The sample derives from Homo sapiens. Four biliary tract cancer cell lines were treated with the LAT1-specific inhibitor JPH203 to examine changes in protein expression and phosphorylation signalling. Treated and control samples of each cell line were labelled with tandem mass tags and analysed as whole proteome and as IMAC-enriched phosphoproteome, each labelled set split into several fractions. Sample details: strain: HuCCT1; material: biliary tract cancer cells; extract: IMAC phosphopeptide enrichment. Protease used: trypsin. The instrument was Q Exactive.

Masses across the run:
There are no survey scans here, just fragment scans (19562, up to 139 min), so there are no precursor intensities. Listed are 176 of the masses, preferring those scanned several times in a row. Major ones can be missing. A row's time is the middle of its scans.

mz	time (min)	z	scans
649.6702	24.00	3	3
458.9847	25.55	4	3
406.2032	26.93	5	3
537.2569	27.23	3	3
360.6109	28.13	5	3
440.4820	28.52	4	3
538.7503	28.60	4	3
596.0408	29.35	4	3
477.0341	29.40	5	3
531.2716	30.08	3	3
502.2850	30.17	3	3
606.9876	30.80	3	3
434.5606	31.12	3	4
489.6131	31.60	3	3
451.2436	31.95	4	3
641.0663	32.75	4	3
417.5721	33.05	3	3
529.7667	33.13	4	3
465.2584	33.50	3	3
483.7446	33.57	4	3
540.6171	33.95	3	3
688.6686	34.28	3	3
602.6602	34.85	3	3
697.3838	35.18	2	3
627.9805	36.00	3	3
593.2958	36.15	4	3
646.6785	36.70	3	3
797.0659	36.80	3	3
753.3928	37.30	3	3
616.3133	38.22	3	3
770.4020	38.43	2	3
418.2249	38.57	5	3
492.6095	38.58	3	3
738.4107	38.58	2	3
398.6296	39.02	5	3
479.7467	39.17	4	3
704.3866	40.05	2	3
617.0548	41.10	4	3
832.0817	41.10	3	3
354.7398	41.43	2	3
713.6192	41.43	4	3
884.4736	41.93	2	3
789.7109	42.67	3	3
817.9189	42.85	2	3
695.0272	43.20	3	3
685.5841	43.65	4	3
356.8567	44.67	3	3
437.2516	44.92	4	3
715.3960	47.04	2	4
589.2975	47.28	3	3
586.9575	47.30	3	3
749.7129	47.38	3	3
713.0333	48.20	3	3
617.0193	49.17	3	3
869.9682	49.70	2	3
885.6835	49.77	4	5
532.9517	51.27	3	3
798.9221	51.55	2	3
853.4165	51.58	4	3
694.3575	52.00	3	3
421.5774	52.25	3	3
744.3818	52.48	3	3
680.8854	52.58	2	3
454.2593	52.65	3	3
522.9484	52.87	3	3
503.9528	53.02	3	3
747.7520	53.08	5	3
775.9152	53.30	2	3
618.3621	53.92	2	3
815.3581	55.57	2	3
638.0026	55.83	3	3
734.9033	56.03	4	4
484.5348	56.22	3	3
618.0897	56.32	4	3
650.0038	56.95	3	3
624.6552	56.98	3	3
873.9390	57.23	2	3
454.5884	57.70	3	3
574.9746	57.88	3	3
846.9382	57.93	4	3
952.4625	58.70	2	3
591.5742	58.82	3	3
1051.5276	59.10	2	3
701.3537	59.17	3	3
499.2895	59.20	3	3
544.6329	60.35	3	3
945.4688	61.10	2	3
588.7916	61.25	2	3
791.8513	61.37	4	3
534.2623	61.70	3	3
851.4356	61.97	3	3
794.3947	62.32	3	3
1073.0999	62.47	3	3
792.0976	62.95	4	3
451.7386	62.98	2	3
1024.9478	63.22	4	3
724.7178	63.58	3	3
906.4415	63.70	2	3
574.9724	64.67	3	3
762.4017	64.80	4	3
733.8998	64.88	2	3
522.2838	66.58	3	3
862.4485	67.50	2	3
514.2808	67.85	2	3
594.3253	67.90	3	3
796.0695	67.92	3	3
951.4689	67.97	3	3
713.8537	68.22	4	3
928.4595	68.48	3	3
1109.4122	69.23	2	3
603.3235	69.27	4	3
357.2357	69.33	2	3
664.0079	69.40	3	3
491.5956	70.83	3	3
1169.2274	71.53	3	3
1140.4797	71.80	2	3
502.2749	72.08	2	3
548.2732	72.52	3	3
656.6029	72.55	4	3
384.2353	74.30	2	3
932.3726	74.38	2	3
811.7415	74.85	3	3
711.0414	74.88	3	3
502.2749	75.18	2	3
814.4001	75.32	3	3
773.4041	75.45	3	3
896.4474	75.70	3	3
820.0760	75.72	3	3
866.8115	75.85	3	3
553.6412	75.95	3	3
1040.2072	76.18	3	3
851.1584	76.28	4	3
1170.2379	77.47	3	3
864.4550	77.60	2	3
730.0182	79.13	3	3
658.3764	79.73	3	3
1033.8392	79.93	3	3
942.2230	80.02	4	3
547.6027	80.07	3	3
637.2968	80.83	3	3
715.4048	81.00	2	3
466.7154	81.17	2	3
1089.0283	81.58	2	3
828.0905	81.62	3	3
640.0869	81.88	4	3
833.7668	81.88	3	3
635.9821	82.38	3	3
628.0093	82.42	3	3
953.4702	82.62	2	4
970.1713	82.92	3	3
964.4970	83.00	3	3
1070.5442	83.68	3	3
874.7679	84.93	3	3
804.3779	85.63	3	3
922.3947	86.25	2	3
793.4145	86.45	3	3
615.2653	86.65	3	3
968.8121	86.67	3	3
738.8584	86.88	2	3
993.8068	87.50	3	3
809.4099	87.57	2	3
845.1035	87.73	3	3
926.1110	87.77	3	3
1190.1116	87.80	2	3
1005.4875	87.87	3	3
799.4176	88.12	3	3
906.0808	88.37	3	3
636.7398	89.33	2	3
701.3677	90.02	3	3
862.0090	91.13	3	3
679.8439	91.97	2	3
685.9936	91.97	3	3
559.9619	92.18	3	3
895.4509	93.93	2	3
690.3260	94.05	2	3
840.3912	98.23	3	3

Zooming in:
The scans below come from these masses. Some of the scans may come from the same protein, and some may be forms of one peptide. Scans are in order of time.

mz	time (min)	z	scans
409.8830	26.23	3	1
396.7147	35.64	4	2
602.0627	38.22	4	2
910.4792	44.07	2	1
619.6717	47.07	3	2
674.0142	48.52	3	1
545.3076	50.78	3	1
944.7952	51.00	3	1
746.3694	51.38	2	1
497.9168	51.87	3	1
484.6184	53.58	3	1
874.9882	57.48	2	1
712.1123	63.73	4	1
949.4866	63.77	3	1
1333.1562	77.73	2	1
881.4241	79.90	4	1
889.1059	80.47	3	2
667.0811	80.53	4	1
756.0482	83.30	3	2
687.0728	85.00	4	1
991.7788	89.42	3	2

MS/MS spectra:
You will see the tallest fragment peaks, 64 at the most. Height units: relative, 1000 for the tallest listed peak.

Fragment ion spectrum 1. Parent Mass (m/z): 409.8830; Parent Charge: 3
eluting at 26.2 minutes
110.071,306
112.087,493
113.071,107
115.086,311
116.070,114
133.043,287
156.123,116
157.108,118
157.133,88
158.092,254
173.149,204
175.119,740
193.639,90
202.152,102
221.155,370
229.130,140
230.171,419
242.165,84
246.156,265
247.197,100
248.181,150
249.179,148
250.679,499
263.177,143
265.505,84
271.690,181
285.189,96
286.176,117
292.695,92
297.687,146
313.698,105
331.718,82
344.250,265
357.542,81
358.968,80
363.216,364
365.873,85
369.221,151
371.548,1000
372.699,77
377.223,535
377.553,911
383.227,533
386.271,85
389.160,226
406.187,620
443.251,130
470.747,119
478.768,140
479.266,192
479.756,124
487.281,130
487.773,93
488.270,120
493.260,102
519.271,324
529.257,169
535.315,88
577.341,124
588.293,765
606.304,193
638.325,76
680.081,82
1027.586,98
Candidate: [TMT6plex]-RRS[Phospho]LC[Carbamidomethyl]AR [99%]
Protein: Engulfment and cell motility protein 3 (ELMO3, Q96BJ8)
Fragment ions:
m/z 112.087: immonium R-NH3
m/z 133.043: immonium C(cam)
m/z 157.108: y1-H2O
m/z 158.092: y1-NH3
m/z 175.119: y1
m/z 193.639: b1(2+)
m/z 229.130: y2-NH3
m/z 230.171: intact tag
m/z 246.156: y2
m/z 263.177: b2-NH3(2+)
m/z 271.690: b2(2+)
m/z 372.699: y6-H3PO4(2+)
m/z 377.223: precursor-H3PO4(3+)
m/z 386.271: b1
m/z 389.160: y3-NH3
m/z 406.187: y3
m/z 519.271: y4
m/z 588.293: y5-H3PO4

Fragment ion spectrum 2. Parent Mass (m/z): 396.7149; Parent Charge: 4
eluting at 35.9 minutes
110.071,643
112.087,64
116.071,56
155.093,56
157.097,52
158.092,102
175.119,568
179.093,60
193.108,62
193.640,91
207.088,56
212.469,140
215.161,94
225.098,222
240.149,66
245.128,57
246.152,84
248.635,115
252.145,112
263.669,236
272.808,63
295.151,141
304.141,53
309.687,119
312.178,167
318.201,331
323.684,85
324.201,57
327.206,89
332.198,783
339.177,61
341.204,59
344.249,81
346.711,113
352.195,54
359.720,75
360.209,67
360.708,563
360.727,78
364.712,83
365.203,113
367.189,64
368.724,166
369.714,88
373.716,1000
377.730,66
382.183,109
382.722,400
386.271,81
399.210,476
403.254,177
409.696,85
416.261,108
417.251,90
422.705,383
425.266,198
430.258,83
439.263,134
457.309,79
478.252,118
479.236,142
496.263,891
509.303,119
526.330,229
Candidate: [TMT6plex]-RAS[Phospho]HTLLPSHR [95%]; alternatively [TMT6plex]-RASHT[Phospho]LLPSHR [5%]
Protein: Apoptotic chromatin condensation inducer in the nucleus (ACIN1, Q9UKV3)
Fragment ions for the first candidate:
m/z 110.071: immonium H
m/z 112.087: immonium R-NH3
m/z 158.092: y1-NH3
m/z 175.119: y1
m/z 193.640: b1(2+)
m/z 207.088: internal-SH-H2O
m/z 225.098: internal-SH
m/z 248.635: y4(2+)
m/z 263.669: b3-H3PO4(2+)
m/z 295.151: y2-NH3
m/z 304.141: b3-NH3(2+)
m/z 312.178: y2
m/z 332.198: b4-H3PO4(2+)
m/z 352.195: internal-HTL
m/z 382.183: y3-NH3
m/z 382.722: b5-H3PO4(2+)
m/z 386.271: b1
m/z 399.210: y3
m/z 422.705: b5-H2O(2+)
m/z 439.263: b6-H3PO4(2+)
m/z 457.309: b2
m/z 478.252: y4-H2O
m/z 479.236: y4-NH3
m/z 496.263: y4
m/z 526.330: b3-H3PO4

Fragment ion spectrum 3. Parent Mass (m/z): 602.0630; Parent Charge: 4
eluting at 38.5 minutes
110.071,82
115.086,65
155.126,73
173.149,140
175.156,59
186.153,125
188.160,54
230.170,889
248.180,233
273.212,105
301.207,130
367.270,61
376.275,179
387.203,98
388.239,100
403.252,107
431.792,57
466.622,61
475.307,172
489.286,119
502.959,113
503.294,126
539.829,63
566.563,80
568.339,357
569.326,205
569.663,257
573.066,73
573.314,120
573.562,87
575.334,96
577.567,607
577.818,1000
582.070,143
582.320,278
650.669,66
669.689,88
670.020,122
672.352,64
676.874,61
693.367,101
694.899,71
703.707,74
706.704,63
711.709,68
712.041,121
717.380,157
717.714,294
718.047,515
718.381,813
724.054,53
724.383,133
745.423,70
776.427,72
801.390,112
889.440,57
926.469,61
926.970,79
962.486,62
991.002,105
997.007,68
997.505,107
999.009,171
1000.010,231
Candidate: [TMT6plex]-ASTNS[Phospho]ETNRGESEK[TMT6plex]K[TMT6plex] [80%]; alternatively [TMT6plex]-ASTNSET[Phospho]NRGESEK[TMT6plex]K[TMT6plex] [15%]; alternatively [TMT6plex]-AST[Phospho]NSETNRGESEK[TMT6plex]K[TMT6plex] [5%]
Protein: Myelin basic protein (MBP, P02686)
Fragment ions for the first candidate:
m/z 230.170: intact tag
m/z 273.212: a1
m/z 301.207: b1
m/z 367.270: y2(2+)
m/z 376.275: y1
m/z 388.239: b2
m/z 431.792: y3(2+)
m/z 475.307: y4(2+)
m/z 489.286: b3
m/z 502.959: y9(3+)
m/z 503.294: y9(3+) M+1
m/z 539.829: y5(2+)
m/z 568.339: y6(2+)
m/z 577.567: precursor-H3PO4(4+)
m/z 577.818: precursor-H3PO4(4+) M+1
m/z 672.352: b5-H3PO4
m/z 694.899: y8-NH3(2+)
m/z 745.423: y9-NH3(2+)
m/z 801.390: b6-H3PO4

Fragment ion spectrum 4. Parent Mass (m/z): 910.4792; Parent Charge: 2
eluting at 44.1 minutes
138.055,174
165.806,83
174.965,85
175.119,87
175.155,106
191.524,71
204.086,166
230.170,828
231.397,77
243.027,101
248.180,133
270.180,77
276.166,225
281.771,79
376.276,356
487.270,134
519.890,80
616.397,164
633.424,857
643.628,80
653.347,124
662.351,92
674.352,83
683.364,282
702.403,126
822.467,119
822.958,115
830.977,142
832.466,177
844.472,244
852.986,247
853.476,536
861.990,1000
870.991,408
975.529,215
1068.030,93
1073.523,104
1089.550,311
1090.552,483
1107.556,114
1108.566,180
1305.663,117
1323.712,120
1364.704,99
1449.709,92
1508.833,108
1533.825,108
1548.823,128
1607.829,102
Candidate: no peptide assigned

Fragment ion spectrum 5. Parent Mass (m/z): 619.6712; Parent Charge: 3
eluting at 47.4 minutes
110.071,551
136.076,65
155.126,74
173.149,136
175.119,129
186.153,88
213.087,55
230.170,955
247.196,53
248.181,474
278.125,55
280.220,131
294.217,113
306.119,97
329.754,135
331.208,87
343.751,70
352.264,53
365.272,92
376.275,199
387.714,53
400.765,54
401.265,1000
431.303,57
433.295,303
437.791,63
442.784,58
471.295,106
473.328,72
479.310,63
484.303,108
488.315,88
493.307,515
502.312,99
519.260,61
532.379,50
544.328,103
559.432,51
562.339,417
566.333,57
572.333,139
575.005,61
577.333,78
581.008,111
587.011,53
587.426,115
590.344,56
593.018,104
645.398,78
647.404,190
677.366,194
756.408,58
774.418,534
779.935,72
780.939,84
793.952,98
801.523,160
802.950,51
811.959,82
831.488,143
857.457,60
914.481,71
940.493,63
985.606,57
Candidate: unidentified

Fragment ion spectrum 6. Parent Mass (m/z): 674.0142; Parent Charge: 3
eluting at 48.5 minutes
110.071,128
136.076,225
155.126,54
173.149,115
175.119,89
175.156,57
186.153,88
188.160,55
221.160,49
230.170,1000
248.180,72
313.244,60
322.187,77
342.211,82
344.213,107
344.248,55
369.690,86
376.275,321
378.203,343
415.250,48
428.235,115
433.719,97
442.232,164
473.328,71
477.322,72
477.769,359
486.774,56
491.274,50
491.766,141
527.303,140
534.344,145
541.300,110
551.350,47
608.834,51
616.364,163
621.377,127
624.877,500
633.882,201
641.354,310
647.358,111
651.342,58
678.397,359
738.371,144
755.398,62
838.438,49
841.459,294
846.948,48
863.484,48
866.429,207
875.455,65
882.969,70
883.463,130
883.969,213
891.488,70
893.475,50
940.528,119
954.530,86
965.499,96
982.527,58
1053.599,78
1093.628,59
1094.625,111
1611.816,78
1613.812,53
Candidate: [TMT6plex]-NAS[Phospho]RDQVVYGSGTK[TMT6plex] [99%]
Protein: Voltage-gated chloride channel TMC4 (TMC4, Q7Z404)
Fragment ions:
m/z 136.076: immonium Y
m/z 230.170: intact tag
m/z 344.213: b1
m/z 376.275: y1
m/z 378.203: b5-H3PO4(2+)
m/z 415.250: b2
m/z 442.232: b6-H3PO4(2+)
m/z 477.322: y2
m/z 491.766: b7-H3PO4(2+)
m/z 534.344: y3
m/z 541.300: b8-H3PO4(2+)
m/z 621.377: y4
m/z 641.354: precursor-H3PO4(3+)
m/z 651.342: b10-H3PO4(2+)
m/z 678.397: y5
m/z 755.398: b5-H3PO4
m/z 841.459: y6
m/z 883.463: b6-H3PO4
m/z 940.528: y7
m/z 982.527: b7-H3PO4

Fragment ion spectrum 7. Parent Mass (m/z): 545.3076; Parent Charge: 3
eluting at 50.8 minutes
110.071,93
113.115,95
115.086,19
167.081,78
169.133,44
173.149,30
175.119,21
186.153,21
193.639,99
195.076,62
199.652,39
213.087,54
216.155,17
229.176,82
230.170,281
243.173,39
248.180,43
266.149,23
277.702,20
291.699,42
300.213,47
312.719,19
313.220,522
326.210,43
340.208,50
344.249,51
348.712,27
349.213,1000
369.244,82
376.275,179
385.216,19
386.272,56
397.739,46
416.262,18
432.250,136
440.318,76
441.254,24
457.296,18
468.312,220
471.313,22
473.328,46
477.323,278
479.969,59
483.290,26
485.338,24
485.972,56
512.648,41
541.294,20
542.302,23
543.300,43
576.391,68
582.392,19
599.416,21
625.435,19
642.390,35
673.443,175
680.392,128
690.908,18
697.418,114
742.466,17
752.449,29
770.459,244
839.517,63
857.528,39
Candidate: [TMT6plex]-RVPDPS[Phospho]PVTK[TMT6plex] [99%]
Protein: Beta/gamma crystallin domain-containing protein 1 (CRYBG1, Q9Y4K1)
Fragment ions:
m/z 193.639: b1(2+)
m/z 213.087: internal-PD
m/z 230.170: intact tag
m/z 243.173: b2(2+)
m/z 291.699: b3(2+)
m/z 340.208: b4-H2O(2+)
m/z 349.213: b4(2+)
m/z 376.275: y1
m/z 386.272: b1
m/z 397.739: b5(2+)
m/z 432.250: b6-H3PO4(2+)
m/z 468.312: b2-NH3
m/z 477.323: y2
m/z 485.338: b2
m/z 512.648: precursor-H3PO4(3+)
m/z 576.391: y3
m/z 582.392: b3
m/z 673.443: y4
m/z 680.392: b4-NH3
m/z 697.418: b4
m/z 742.466: y5-H3PO4
m/z 839.517: y6-H3PO4

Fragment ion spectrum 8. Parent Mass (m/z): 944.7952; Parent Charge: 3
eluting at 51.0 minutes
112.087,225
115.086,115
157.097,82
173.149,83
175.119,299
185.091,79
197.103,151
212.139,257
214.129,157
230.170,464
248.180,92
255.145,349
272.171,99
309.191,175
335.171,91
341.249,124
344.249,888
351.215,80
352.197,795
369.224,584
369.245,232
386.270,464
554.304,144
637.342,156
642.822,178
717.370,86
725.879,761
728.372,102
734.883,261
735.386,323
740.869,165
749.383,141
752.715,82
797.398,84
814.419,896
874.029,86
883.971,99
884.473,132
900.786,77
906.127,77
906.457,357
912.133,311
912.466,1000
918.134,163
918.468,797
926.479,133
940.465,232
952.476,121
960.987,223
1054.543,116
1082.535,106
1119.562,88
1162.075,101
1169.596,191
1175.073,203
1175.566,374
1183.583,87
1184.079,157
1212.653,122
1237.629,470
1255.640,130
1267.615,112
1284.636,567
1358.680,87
Candidate: [TMT6plex]-RPSGTGTGPEDGRPSLGS[Phospho]PYGQPPR [99%]
Protein: PDZ and LIM domain protein 4 (PDLIM4, P50479)
Fragment ions:
m/z 112.087: immonium R-NH3
m/z 157.097: internal-PS-CO
m/z 175.119: y1
m/z 185.091: internal-PS
m/z 214.129: internal-GR
m/z 230.170: intact tag
m/z 255.145: y2-NH3
m/z 272.171: y2
m/z 351.215: y3-H2O
m/z 352.197: y3-NH3
m/z 369.224: y3
m/z 386.270: b1
m/z 554.304: y5
m/z 642.822: b11(2+)
m/z 717.370: y6
m/z 725.879: y14-H3PO4(2+)
m/z 740.869: b13-NH3(2+)
m/z 749.383: b13(2+)
m/z 797.398: y7-NH3
m/z 814.419: y7
m/z 912.133: precursor-H3PO4(3+)
m/z 926.479: b17(2+)
m/z 940.465: y9-H3PO4
m/z 960.987: b18-H3PO4(2+)
m/z 1119.562: b21-H3PO4(2+)
m/z 1175.073: y24-H3PO4(2+)
m/z 1175.566: y24-H3PO4(2+) M+1
m/z 1183.583: b22-H3PO4(2+)
m/z 1184.079: b22-H3PO4(2+) M+1
m/z 1237.629: y12-H3PO4
m/z 1267.615: b11-NH3
m/z 1284.636: b11

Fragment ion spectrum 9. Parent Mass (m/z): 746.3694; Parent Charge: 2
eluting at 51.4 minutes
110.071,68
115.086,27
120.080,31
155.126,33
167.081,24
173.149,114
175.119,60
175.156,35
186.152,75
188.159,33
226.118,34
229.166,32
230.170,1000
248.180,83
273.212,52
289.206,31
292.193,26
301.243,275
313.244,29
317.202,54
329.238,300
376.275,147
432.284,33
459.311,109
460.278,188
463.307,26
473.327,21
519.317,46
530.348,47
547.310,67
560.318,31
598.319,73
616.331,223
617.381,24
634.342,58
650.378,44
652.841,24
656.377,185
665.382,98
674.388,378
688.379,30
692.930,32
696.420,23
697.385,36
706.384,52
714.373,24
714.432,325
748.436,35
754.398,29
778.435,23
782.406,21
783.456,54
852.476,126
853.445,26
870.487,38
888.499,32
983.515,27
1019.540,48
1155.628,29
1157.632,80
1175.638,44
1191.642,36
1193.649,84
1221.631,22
Candidate: [TMT6plex]-VMSS[Phospho]PSAM[Oxidation]K[TMT6plex] [75%]; alternatively [TMT6plex]-VMSSPS[Phospho]AM[Oxidation]K[TMT6plex] [20%]
Protein: BRCA1-associated RING domain protein 1 (BARD1, Q99728)
Fragment ions for the first candidate:
m/z 230.170: intact tag
m/z 301.243: a1
m/z 329.238: b1
m/z 376.275: y1
m/z 432.284: a2
m/z 459.311: y2-CH4SO
m/z 460.278: b2
m/z 519.317: a3
m/z 530.348: y3-CH4SO
m/z 547.310: b3
m/z 616.331: b4-H3PO4
m/z 617.381: y4-CH4SO
m/z 697.385: precursor-H3PO4(2+)
m/z 714.373: precursor-CH4SO(2+)
m/z 714.432: y5-CH4SO
m/z 778.435: y5

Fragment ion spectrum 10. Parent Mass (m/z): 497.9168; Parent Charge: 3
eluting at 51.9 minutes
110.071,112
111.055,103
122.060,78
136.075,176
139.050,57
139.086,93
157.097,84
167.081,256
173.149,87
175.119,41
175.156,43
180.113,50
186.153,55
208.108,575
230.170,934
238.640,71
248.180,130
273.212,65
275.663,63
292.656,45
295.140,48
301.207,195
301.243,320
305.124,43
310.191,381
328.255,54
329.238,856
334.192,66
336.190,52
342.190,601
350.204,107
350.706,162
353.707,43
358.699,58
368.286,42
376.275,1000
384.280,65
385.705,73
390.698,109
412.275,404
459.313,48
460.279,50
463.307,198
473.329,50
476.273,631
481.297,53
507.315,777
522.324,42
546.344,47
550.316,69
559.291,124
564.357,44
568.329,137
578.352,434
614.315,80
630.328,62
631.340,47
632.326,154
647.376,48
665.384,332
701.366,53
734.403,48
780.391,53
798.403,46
Candidate: [TMT6plex]-VM[Oxidation]SS[Phospho]PSAMK[TMT6plex] [85%]; alternatively [TMT6plex]-VM[Oxidation]S[Phospho]SPSAMK[TMT6plex] [15%]
Protein: BRCA1-associated RING domain protein 1 (BARD1, Q99728)
Fragment ions for the first candidate:
m/z 230.170: intact tag
m/z 301.243: a1
m/z 329.238: b1
m/z 376.275: y1
m/z 412.275: b2-CH4SO
m/z 476.273: b2
m/z 507.315: y2
m/z 578.352: y3
m/z 632.326: b4-H3PO4
m/z 647.376: y4-H2O
m/z 665.384: y4

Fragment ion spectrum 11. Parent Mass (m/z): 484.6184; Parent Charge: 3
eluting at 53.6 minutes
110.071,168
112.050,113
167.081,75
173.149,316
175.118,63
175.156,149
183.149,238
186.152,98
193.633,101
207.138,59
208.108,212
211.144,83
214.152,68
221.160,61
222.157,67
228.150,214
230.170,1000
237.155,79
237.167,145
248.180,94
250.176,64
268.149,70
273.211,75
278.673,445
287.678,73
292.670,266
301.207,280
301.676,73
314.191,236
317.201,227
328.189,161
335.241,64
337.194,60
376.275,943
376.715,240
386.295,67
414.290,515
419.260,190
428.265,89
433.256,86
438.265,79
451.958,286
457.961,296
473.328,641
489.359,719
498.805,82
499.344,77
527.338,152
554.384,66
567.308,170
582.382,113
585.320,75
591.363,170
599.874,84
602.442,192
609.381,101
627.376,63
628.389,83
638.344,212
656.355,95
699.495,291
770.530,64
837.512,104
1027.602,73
Candidate: [TMT6plex]-S[Phospho]REAPILK[TMT6plex] [98%]
Protein: Apoptotic chromatin condensation inducer in the nucleus (ACIN1, Q9UKV3)
Fragment ions:
m/z 228.150: b2-H3PO4(2+)
m/z 230.170: intact tag
m/z 292.670: b3-H3PO4(2+)
m/z 328.189: b4-H3PO4(2+)
m/z 376.275: y1
m/z 376.715: b5-H3PO4(2+)
m/z 433.256: b6-H3PO4(2+)
m/z 451.958: precursor-H3PO4(3+)
m/z 489.359: y2
m/z 602.442: y3
m/z 699.495: y4
m/z 770.530: y5

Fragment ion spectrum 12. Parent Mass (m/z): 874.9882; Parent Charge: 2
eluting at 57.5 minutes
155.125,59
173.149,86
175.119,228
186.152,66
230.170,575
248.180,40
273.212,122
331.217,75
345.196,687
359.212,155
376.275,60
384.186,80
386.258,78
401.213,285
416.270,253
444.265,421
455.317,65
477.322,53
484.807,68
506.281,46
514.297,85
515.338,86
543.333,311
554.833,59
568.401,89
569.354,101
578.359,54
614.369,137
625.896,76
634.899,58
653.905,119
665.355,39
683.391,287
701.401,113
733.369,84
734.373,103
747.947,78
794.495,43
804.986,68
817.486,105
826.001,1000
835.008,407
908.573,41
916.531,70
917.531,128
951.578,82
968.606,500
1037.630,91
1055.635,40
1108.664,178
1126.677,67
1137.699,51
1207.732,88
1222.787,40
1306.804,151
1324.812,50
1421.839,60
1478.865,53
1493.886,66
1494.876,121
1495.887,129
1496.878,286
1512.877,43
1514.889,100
Candidate: [TMT6plex]-DVVAS[Phospho]PK[TMT6plex]LPER [99%]
Protein: Beta/gamma crystallin domain-containing protein 1 (CRYBG1, Q9Y4K1)
Fragment ions:
m/z 175.119: y1
m/z 230.170: intact tag
m/z 345.196: b1
m/z 384.186: y3-NH3
m/z 401.213: y3
m/z 416.270: a2
m/z 444.265: b2
m/z 455.317: internal-PK[TMT6plex]
m/z 484.807: y6(2+)
m/z 514.297: y4
m/z 515.338: a3
m/z 543.333: b3
m/z 554.833: y8-H3PO4(2+)
m/z 568.401: internal-PK[TMT6plex]L
m/z 569.354: b7-H3PO4(2+)
m/z 614.369: b4
m/z 625.896: b8-H3PO4(2+)
m/z 653.905: y10-H3PO4(2+)
m/z 683.391: b5-H3PO4
m/z 794.495: internal-PK[TMT6plex]LPE
m/z 826.001: precursor-H3PO4(2+)
m/z 951.578: y6-NH3
m/z 968.606: y6
m/z 1037.630: y7-H3PO4
m/z 1108.664: y8-H3PO4
m/z 1137.699: b7-H3PO4
m/z 1207.732: y9-H3PO4
m/z 1306.804: y10-H3PO4

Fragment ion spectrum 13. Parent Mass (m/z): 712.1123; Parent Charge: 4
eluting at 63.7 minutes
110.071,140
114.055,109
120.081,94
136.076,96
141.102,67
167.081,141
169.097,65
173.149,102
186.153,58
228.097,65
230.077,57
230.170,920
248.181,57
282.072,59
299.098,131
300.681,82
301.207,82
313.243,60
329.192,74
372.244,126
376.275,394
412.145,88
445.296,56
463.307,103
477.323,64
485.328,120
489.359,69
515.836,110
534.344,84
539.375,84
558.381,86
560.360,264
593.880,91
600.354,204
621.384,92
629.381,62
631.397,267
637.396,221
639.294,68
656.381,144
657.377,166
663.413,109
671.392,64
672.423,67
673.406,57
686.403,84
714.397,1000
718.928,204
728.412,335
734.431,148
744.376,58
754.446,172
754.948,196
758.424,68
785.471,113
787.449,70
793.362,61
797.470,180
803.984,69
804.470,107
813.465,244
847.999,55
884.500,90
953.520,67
Candidate: [TMT6plex]-AALDGGVASAAS[Phospho]PESK[TMT6plex]PS[Phospho]PGTK[TMT6plex] [80%]; alternatively [TMT6plex]-AALDGGVAS[Phospho]AASPESK[TMT6plex]PS[Phospho]PGTK[TMT6plex] [15%]
Protein: Beta/gamma crystallin domain-containing protein 1 (CRYBG1, Q9Y4K1)
Fragment ions for the first candidate:
m/z 230.077: internal-DGG
m/z 230.170: intact tag
m/z 301.207: b1
m/z 372.244: b2
m/z 376.275: y1
m/z 477.323: y2
m/z 485.328: b3
m/z 534.344: y3
m/z 600.354: b4
m/z 621.384: y8-H3PO4(2+)
m/z 629.381: a5
m/z 631.397: y4
m/z 657.377: b5
m/z 671.392: internal-PESK[TMT6plex]
m/z 686.403: a6
m/z 714.397: b6
m/z 734.431: y10-H3PO4(2+)
m/z 785.471: a7
m/z 797.470: y6-H3PO4
m/z 813.465: b7
m/z 884.500: b8
m/z 953.520: b9-H2O

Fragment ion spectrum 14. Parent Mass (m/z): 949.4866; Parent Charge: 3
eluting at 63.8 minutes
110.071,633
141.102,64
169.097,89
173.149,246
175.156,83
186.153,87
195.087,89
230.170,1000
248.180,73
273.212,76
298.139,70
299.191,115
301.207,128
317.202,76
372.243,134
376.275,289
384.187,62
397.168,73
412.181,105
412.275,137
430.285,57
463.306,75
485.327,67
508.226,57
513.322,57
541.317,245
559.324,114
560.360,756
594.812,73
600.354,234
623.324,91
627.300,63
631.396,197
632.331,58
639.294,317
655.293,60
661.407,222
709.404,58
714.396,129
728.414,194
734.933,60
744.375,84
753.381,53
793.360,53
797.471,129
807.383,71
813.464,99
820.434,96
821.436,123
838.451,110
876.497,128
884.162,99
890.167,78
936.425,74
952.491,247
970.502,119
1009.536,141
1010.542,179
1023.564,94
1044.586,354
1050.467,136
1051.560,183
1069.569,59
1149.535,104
Candidate: [TMT6plex]-AALDGGVAS[Phospho]AASPESK[TMT6plex]PS[Phospho]PGTK[TMT6plex] picked at isotope +1 [40%]; alternatively [TMT6plex]-AALDGGVASAAS[Phospho]PESK[TMT6plex]PS[Phospho]PGTK[TMT6plex] picked at isotope +1 [25%]; alternatively [TMT6plex]-AALDGGVASAASPES[Phospho]K[TMT6plex]PS[Phospho]PGTK[TMT6plex] picked at isotope +1 [10%]
Protein: Beta/gamma crystallin domain-containing protein 1 (CRYBG1, Q9Y4K1), if the peptide is right
Fragment ions for the first candidate:
m/z 230.170: intact tag
m/z 273.212: a1
m/z 301.207: b1
m/z 372.243: b2
m/z 376.275: y1
m/z 485.327: b3
m/z 600.354: b4
m/z 631.396: y4
m/z 714.396: b6
m/z 797.471: y6-H3PO4
m/z 813.464: b7

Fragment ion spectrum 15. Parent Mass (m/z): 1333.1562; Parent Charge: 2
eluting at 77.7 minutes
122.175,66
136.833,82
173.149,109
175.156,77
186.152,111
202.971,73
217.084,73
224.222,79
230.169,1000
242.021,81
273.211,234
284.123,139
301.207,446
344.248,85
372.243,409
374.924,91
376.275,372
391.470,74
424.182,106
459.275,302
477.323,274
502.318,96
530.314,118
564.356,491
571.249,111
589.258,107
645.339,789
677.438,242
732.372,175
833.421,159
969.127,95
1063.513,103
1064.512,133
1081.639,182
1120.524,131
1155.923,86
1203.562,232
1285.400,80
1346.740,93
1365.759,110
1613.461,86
Candidate: [TMT6plex]-AASADSTTEGT[Phospho]PADGFTVLSTK[TMT6plex] [98%]
Protein: Core histone macro-H2A.1 (MACROH2A1, O75367)
Fragment ions:
m/z 230.169: intact tag
m/z 273.211: a1
m/z 284.123: internal-PAD
m/z 301.207: b1
m/z 344.248: a2
m/z 372.243: b2
m/z 376.275: y1
m/z 459.275: b3
m/z 477.323: y2
m/z 502.318: a4
m/z 530.314: b4
m/z 564.356: y3
m/z 589.258: internal-PADGFT
m/z 645.339: b5
m/z 677.438: y4
m/z 732.372: b6
m/z 833.421: b7
m/z 1063.513: b9
m/z 1064.512: b9 M+1
m/z 1081.639: y8
m/z 1120.524: b10
m/z 1203.562: b11-H3PO4
m/z 1346.740: y11-H2O

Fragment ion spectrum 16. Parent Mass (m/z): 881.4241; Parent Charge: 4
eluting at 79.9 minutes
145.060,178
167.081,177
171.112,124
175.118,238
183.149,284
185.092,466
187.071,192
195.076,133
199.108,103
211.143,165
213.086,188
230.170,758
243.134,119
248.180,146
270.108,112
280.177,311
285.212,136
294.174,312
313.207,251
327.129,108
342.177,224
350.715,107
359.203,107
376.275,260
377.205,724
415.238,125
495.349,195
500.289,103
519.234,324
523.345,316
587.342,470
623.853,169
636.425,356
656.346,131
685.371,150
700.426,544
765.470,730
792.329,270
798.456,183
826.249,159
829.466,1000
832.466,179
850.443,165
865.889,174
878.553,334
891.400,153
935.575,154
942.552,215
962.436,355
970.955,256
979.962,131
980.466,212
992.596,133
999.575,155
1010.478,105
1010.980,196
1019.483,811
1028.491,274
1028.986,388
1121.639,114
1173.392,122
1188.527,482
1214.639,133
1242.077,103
Candidate: [TMT6plex]-M[Oxidation]PLLELGGETTPPLSTERS[Phospho]PEAVGSEC[Carbamidomethyl]PSR [65%]; alternatively [TMT6plex]-M[Oxidation]PLLELGGETT[Phospho]PPLSTERSPEAVGSEC[Carbamidomethyl]PSR [15%]; alternatively [TMT6plex]-M[Oxidation]PLLELGGETTPPLS[Phospho]TERSPEAVGSEC[Carbamidomethyl]PSR [10%]; alternatively [TMT6plex]-M[Oxidation]PLLELGGETTPPLST[Phospho]ERSPEAVGSEC[Carbamidomethyl]PSR [10%]
Protein: Beta/gamma crystallin domain-containing protein 1 (CRYBG1, Q9Y4K1)
Fragment ions for the first candidate:
m/z 145.060: internal-GS
m/z 167.081: internal-PS-H2O
m/z 171.112: internal-LG
m/z 175.118: y1
m/z 183.149: internal-PL-CO
m/z 185.092: internal-PS
m/z 187.071: internal-GE
m/z 199.108: internal-TP
m/z 211.143: internal-PL
m/z 230.170: intact tag
m/z 243.134: internal-LE
m/z 342.177: y3-NH3
m/z 359.203: y3
m/z 377.205: b1
m/z 519.234: y4
m/z 523.345: b3-CH4SO
m/z 587.342: b3
m/z 636.425: b4-CH4SO
m/z 700.426: b4
m/z 765.470: b5-CH4SO
m/z 792.329: y7
m/z 829.466: b5
m/z 865.889: y16-H3PO4(2+)
m/z 878.553: b6-CH4SO
m/z 891.400: y8
m/z 935.575: b7-CH4SO
m/z 942.552: b6
m/z 962.436: y9
m/z 970.955: y18-H3PO4(2+)
m/z 992.596: b8-CH4SO
m/z 999.575: b7
m/z 1019.483: y19-H3PO4(2+)
m/z 1121.639: b9-CH4SO
m/z 1188.527: y11
m/z 1242.077: y24-H3PO4(2+)

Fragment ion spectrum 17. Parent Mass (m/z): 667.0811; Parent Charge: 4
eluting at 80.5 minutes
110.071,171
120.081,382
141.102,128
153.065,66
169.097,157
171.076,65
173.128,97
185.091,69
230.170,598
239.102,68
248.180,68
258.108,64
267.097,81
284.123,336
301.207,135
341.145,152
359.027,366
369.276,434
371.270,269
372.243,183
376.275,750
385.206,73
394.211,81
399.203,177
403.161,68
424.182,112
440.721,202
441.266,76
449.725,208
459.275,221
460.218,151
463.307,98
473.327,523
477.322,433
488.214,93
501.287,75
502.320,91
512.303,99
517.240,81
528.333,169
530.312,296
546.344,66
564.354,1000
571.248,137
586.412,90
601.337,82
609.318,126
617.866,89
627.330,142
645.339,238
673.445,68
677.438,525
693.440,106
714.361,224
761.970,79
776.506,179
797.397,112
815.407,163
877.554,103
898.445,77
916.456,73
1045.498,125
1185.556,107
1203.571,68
Same neutral mass as scan 15, at another charge, but 3 min later. A modification may sit on another residue here, which would move the fragments between the two sites. Recurring here: scan 15's b2, b3, b4, b5, y1, y2, y3 and y4.
Candidate: [TMT6plex]-AASADS[Phospho]TTEGTPADGFTVLSTK[TMT6plex] [70%]; alternatively [TMT6plex]-AASADSTTEGT[Phospho]PADGFTVLSTK[TMT6plex] [10%]; alternatively [TMT6plex]-AASADST[Phospho]TEGTPADGFTVLSTK[TMT6plex] [10%]; alternatively [TMT6plex]-AASADSTT[Phospho]EGTPADGFTVLSTK[TMT6plex] [5%]
Protein: Core histone macro-H2A.1 (MACROH2A1, O75367)
Fragment ions for the first candidate:
m/z 120.081: immonium F
m/z 141.102: internal-PA-CO
m/z 169.097: internal-PA
m/z 230.170: intact tag
m/z 284.123: internal-PAD
m/z 301.207: b1
m/z 341.145: internal-PADG
m/z 372.243: b2
m/z 376.275: y1
m/z 441.266: b3-H2O
m/z 459.275: b3
m/z 477.322: y2
m/z 488.214: internal-PADGF
m/z 502.320: a4
m/z 512.303: b4-H2O
m/z 530.312: b4
m/z 546.344: y3-H2O
m/z 564.354: y3
m/z 627.330: b5-H2O
m/z 645.339: b5
m/z 677.438: y4
m/z 714.361: b6-H3PO4
m/z 776.506: y5
m/z 815.407: b7-H3PO4
m/z 877.554: y6
m/z 916.456: b8-H3PO4
m/z 1045.498: b9-H3PO4
m/z 1203.571: b11-H3PO4

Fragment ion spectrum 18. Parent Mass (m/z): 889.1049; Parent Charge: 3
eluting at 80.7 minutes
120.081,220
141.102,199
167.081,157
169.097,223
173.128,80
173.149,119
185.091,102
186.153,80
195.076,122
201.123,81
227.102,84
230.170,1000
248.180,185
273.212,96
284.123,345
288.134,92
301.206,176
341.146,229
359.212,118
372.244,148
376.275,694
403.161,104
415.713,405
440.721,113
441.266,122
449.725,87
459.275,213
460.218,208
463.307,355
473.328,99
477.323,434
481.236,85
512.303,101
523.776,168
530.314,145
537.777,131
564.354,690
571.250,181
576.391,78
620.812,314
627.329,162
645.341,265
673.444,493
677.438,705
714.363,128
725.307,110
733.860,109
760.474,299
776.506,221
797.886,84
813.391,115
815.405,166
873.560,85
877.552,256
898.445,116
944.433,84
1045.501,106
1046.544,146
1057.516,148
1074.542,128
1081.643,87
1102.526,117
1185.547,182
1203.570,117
Same neutral mass as scan 15, at another charge, but 3 min later. A modification may sit on another residue here, which would move the fragments between the two sites. Recurring here: scan 15's b3, b4, b5, y1, y2, y3, y4 and y8.
Candidate: [TMT6plex]-AASADS[Phospho]TTEGTPADGFTVLSTK[TMT6plex] [75%]; alternatively [TMT6plex]-AASADST[Phospho]TEGTPADGFTVLSTK[TMT6plex] [15%]; alternatively [TMT6plex]-AASADSTT[Phospho]EGTPADGFTVLSTK[TMT6plex] [5%]
Protein: Core histone macro-H2A.1 (MACROH2A1, O75367)
Fragment ions for the first candidate:
m/z 120.081: immonium F
m/z 141.102: internal-PA-CO
m/z 169.097: internal-PA
m/z 173.128: internal-TV-CO
m/z 201.123: internal-TV
m/z 230.170: intact tag
m/z 273.212: a1
m/z 284.123: internal-PAD
m/z 301.206: b1
m/z 341.146: internal-PADG
m/z 372.244: b2
m/z 376.275: y1
m/z 441.266: b3-H2O
m/z 459.275: b3
m/z 477.323: y2
m/z 512.303: b4-H2O
m/z 530.314: b4
m/z 564.354: y3
m/z 627.329: b5-H2O
m/z 645.341: b5
m/z 677.438: y4
m/z 714.363: b6-H3PO4
m/z 776.506: y5
m/z 815.405: b7-H3PO4
m/z 877.552: y6
m/z 1045.501: b9-H3PO4
m/z 1081.643: y8
m/z 1102.526: b10-H3PO4
m/z 1203.570: b11-H3PO4

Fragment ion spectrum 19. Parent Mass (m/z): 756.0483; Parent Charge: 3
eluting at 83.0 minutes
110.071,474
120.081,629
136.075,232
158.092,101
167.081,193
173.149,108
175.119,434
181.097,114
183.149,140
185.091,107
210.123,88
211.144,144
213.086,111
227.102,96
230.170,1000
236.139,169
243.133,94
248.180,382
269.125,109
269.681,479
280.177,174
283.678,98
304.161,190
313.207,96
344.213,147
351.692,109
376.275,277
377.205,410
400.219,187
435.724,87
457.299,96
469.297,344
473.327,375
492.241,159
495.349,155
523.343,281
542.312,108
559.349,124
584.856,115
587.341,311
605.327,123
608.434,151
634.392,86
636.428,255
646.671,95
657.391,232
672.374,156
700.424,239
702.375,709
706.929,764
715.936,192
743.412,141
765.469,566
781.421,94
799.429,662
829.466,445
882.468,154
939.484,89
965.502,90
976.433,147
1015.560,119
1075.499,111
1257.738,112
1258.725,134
Candidate: [TMT6plex]-M[Oxidation]PLLELGGETT[Phospho]PPLSTER [95%]
Protein: Beta/gamma crystallin domain-containing protein 1 (CRYBG1, Q9Y4K1)
Fragment ions:
m/z 158.092: y1-NH3
m/z 175.119: y1
m/z 230.170: intact tag
m/z 304.161: y2
m/z 351.692: y6(2+)
m/z 377.205: b1
m/z 400.219: y7(2+)
m/z 492.241: y4
m/z 523.343: b3-CH4SO
m/z 559.349: a3
m/z 587.341: b3
m/z 605.327: y5
m/z 636.428: b4-CH4SO
m/z 700.424: b4
m/z 702.375: y6
m/z 765.469: b5-CH4SO
m/z 781.421: y7-H2O
m/z 799.429: y7
m/z 829.466: b5
m/z 882.468: y8-H3PO4

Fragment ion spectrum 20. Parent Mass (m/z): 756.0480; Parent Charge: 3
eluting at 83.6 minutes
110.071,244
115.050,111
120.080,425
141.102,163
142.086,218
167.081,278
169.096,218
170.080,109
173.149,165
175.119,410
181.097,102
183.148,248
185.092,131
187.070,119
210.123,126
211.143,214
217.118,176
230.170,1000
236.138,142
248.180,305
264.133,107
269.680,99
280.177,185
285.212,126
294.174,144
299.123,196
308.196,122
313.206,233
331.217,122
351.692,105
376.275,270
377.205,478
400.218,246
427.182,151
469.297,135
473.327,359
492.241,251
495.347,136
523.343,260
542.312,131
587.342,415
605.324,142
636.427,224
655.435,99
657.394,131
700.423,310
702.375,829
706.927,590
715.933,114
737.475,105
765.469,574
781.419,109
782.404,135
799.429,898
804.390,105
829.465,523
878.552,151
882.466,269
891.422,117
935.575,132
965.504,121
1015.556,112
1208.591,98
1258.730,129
Same precursor as scan 19. Recurring here: scan 19's b5, y1, y4, y5, y6, y6(2+), y7 and y7(2+).
Candidate: [TMT6plex]-M[Oxidation]PLLELGGETT[Phospho]PPLSTER [95%]
Protein: Beta/gamma crystallin domain-containing protein 1 (CRYBG1, Q9Y4K1)
Fragment ions:
m/z 175.119: y1
m/z 230.170: intact tag
m/z 308.196: internal-PPL
m/z 351.692: y6(2+)
m/z 377.205: b1
m/z 400.218: y7(2+)
m/z 492.241: y4
m/z 523.343: b3-CH4SO
m/z 587.342: b3
m/z 605.324: y5
m/z 636.427: b4-CH4SO
m/z 700.423: b4
m/z 702.375: y6
m/z 765.469: b5-CH4SO
m/z 781.419: y7-H2O
m/z 782.404: y7-NH3
m/z 799.429: y7
m/z 829.465: b5
m/z 878.552: b6-CH4SO
m/z 882.466: y8-H3PO4
m/z 935.575: b7-CH4SO

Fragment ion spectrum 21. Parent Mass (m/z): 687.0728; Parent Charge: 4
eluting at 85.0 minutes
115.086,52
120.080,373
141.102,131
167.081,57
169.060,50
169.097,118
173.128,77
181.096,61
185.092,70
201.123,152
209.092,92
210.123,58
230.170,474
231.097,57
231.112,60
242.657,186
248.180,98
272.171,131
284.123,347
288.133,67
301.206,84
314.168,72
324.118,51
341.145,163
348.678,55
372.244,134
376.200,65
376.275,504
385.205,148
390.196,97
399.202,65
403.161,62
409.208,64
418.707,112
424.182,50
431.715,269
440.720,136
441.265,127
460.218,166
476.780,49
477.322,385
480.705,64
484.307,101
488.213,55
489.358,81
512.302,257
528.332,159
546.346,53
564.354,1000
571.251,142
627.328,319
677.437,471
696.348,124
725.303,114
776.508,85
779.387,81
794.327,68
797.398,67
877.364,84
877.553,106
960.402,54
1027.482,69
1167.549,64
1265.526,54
Compared with scan 15, the neutral mass is about 79.96 Da heavier. The peaks in common include that scan's b1, b2, y1, y2, y3 and y4. Shifted by that mass: scan 15's b5 to 725.303.
Candidate: [TMT6plex]-AAS[Phospho]ADS[Phospho]TTEGTPADGFTVLSTK[TMT6plex] [55%]; alternatively [TMT6plex]-AAS[Phospho]ADSTTEGT[Phospho]PADGFTVLSTK[TMT6plex] [20%]; alternatively [TMT6plex]-AAS[Phospho]ADST[Phospho]TEGTPADGFTVLSTK[TMT6plex] [10%]; alternatively [TMT6plex]-AAS[Phospho]ADSTT[Phospho]EGTPADGFTVLSTK[TMT6plex] [10%]
Protein: Core histone macro-H2A.1 (MACROH2A1, O75367)
Fragment ions for the first candidate:
m/z 120.080: immonium F
m/z 141.102: internal-PA-CO
m/z 169.097: internal-PA
m/z 173.128: internal-TV-CO
m/z 201.123: internal-TV
m/z 230.170: intact tag
m/z 231.097: internal-TE
m/z 284.123: internal-PAD
m/z 301.206: b1
m/z 341.145: internal-PADG
m/z 372.244: b2
m/z 376.275: y1
m/z 441.265: b3-H3PO4
m/z 477.322: y2
m/z 488.213: internal-PADGF
m/z 512.302: b4-H3PO4
m/z 546.346: y3-H2O
m/z 564.354: y3
m/z 627.328: b5-H3PO4
m/z 677.437: y4
m/z 725.303: b5
m/z 776.508: y5
m/z 794.327: b6-H3PO4
m/z 877.553: y6

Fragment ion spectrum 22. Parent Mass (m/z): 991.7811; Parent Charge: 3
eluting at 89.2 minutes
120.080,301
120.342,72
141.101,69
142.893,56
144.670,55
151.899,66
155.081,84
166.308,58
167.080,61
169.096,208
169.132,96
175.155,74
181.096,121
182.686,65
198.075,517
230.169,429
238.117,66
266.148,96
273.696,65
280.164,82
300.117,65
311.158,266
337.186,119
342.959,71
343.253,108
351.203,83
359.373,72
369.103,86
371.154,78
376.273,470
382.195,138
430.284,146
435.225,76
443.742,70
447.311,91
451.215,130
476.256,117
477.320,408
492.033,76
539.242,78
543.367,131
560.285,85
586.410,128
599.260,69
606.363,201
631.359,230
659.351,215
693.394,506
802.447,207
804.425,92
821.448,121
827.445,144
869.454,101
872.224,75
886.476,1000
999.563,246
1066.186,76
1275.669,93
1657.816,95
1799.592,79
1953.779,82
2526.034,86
Candidate: [TMT6plex]-LSLNNDIFEANS[Phospho]DS[Phospho]DQQSETK[TMT6plex] [99%]
Protein: M-phase phosphoprotein 8 (MPHOSPH8, Q99549)
Fragment ions:
m/z 120.080: immonium F
m/z 230.169: intact tag
m/z 343.253: b1
m/z 376.273: y1
m/z 430.284: b2
m/z 477.320: y2
m/z 543.367: b3
m/z 606.363: y3
m/z 693.394: y4
m/z 804.425: y5-NH3
m/z 821.448: y5
m/z 869.454: b6-NH3
m/z 886.476: b6
m/z 999.563: b7
m/z 1275.669: b9

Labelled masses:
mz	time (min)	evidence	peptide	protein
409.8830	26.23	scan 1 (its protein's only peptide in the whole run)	[TMT6plex]-RRS[Phospho]LC[Carbamidomethyl]AR	ELMO3 (rests on one peptide)
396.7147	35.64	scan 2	[TMT6plex]-RAS[Phospho]HTLLPSHR (site uncertain)	ACIN1
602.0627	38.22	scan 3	[TMT6plex]-ASTNS[Phospho]ETNRGESEK[TMT6plex]K[TMT6plex] (site uncertain)	MBP
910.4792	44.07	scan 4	not assigned	-
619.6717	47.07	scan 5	not assigned	-
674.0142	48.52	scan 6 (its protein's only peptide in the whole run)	[TMT6plex]-NAS[Phospho]RDQVVYGSGTK[TMT6plex]	TMC4 (rests on one peptide)
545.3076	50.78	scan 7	[TMT6plex]-RVPDPS[Phospho]PVTK[TMT6plex]	CRYBG1
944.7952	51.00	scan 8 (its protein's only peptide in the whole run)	[TMT6plex]-RPSGTGTGPEDGRPSLGS[Phospho]PYGQPPR	PDLIM4 (rests on one peptide)
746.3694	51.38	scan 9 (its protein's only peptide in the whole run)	[TMT6plex]-VMSS[Phospho]PSAM[Oxidation]K[TMT6plex] (site uncertain)	BARD1 (rests on one peptide)
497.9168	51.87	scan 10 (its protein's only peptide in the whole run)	[TMT6plex]-VM[Oxidation]SS[Phospho]PSAMK[TMT6plex] (site uncertain)	BARD1 (rests on one peptide)
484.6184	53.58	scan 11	[TMT6plex]-S[Phospho]REAPILK[TMT6plex]	ACIN1
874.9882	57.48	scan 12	[TMT6plex]-DVVAS[Phospho]PK[TMT6plex]LPER	CRYBG1
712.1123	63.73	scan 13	[TMT6plex]-AALDGGVASAAS[Phospho]PESK[TMT6plex]PS[Phospho]PGTK[TMT6plex] (site uncertain)	CRYBG1
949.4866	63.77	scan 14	[TMT6plex]-AALDGGVAS[Phospho]AASPESK[TMT6plex]PS[Phospho]PGTK[TMT6plex] picked at isotope +1 (only a guess)	CRYBG1, if the peptide is right
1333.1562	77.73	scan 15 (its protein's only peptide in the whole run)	[TMT6plex]-AASADSTTEGT[Phospho]PADGFTVLSTK[TMT6plex]	MACROH2A1 (rests on one peptide)
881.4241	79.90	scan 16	[TMT6plex]-M[Oxidation]PLLELGGETTPPLSTERS[Phospho]PEAVGSEC[Carbamidomethyl]PSR (site uncertain)	CRYBG1
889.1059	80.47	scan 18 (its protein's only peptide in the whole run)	[TMT6plex]-AASADS[Phospho]TTEGTPADGFTVLSTK[TMT6plex] (site uncertain)	MACROH2A1 (rests on one peptide)
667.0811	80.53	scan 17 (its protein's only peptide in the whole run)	[TMT6plex]-AASADS[Phospho]TTEGTPADGFTVLSTK[TMT6plex] (site uncertain)	MACROH2A1 (rests on one peptide)
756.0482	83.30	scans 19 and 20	[TMT6plex]-M[Oxidation]PLLELGGETT[Phospho]PPLSTER	CRYBG1
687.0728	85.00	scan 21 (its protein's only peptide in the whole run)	[TMT6plex]-AAS[Phospho]ADS[Phospho]TTEGTPADGFTVLSTK[TMT6plex] (site uncertain)	MACROH2A1 (rests on one peptide)
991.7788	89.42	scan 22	[TMT6plex]-LSLNNDIFEANS[Phospho]DS[Phospho]DQQSETK[TMT6plex]	MPHOSPH8

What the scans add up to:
- Scans 2 and 11: 2 peptides of Apoptotic chromatin condensation inducer in the nucleus (ACIN1, Q9UKV3). These scans cover residues 295-302 and 559-569 of its 1341 residues.
- Scans 7, 12, 13, 16, 19 and 20: 5 peptides of Beta/gamma crystallin domain-containing protein 1 (CRYBG1, Q9Y4K1). These scans cover residues 153-163, 472-493, 544-553 and 923-952 of its 2131 residues. Scan 14 may belong here too.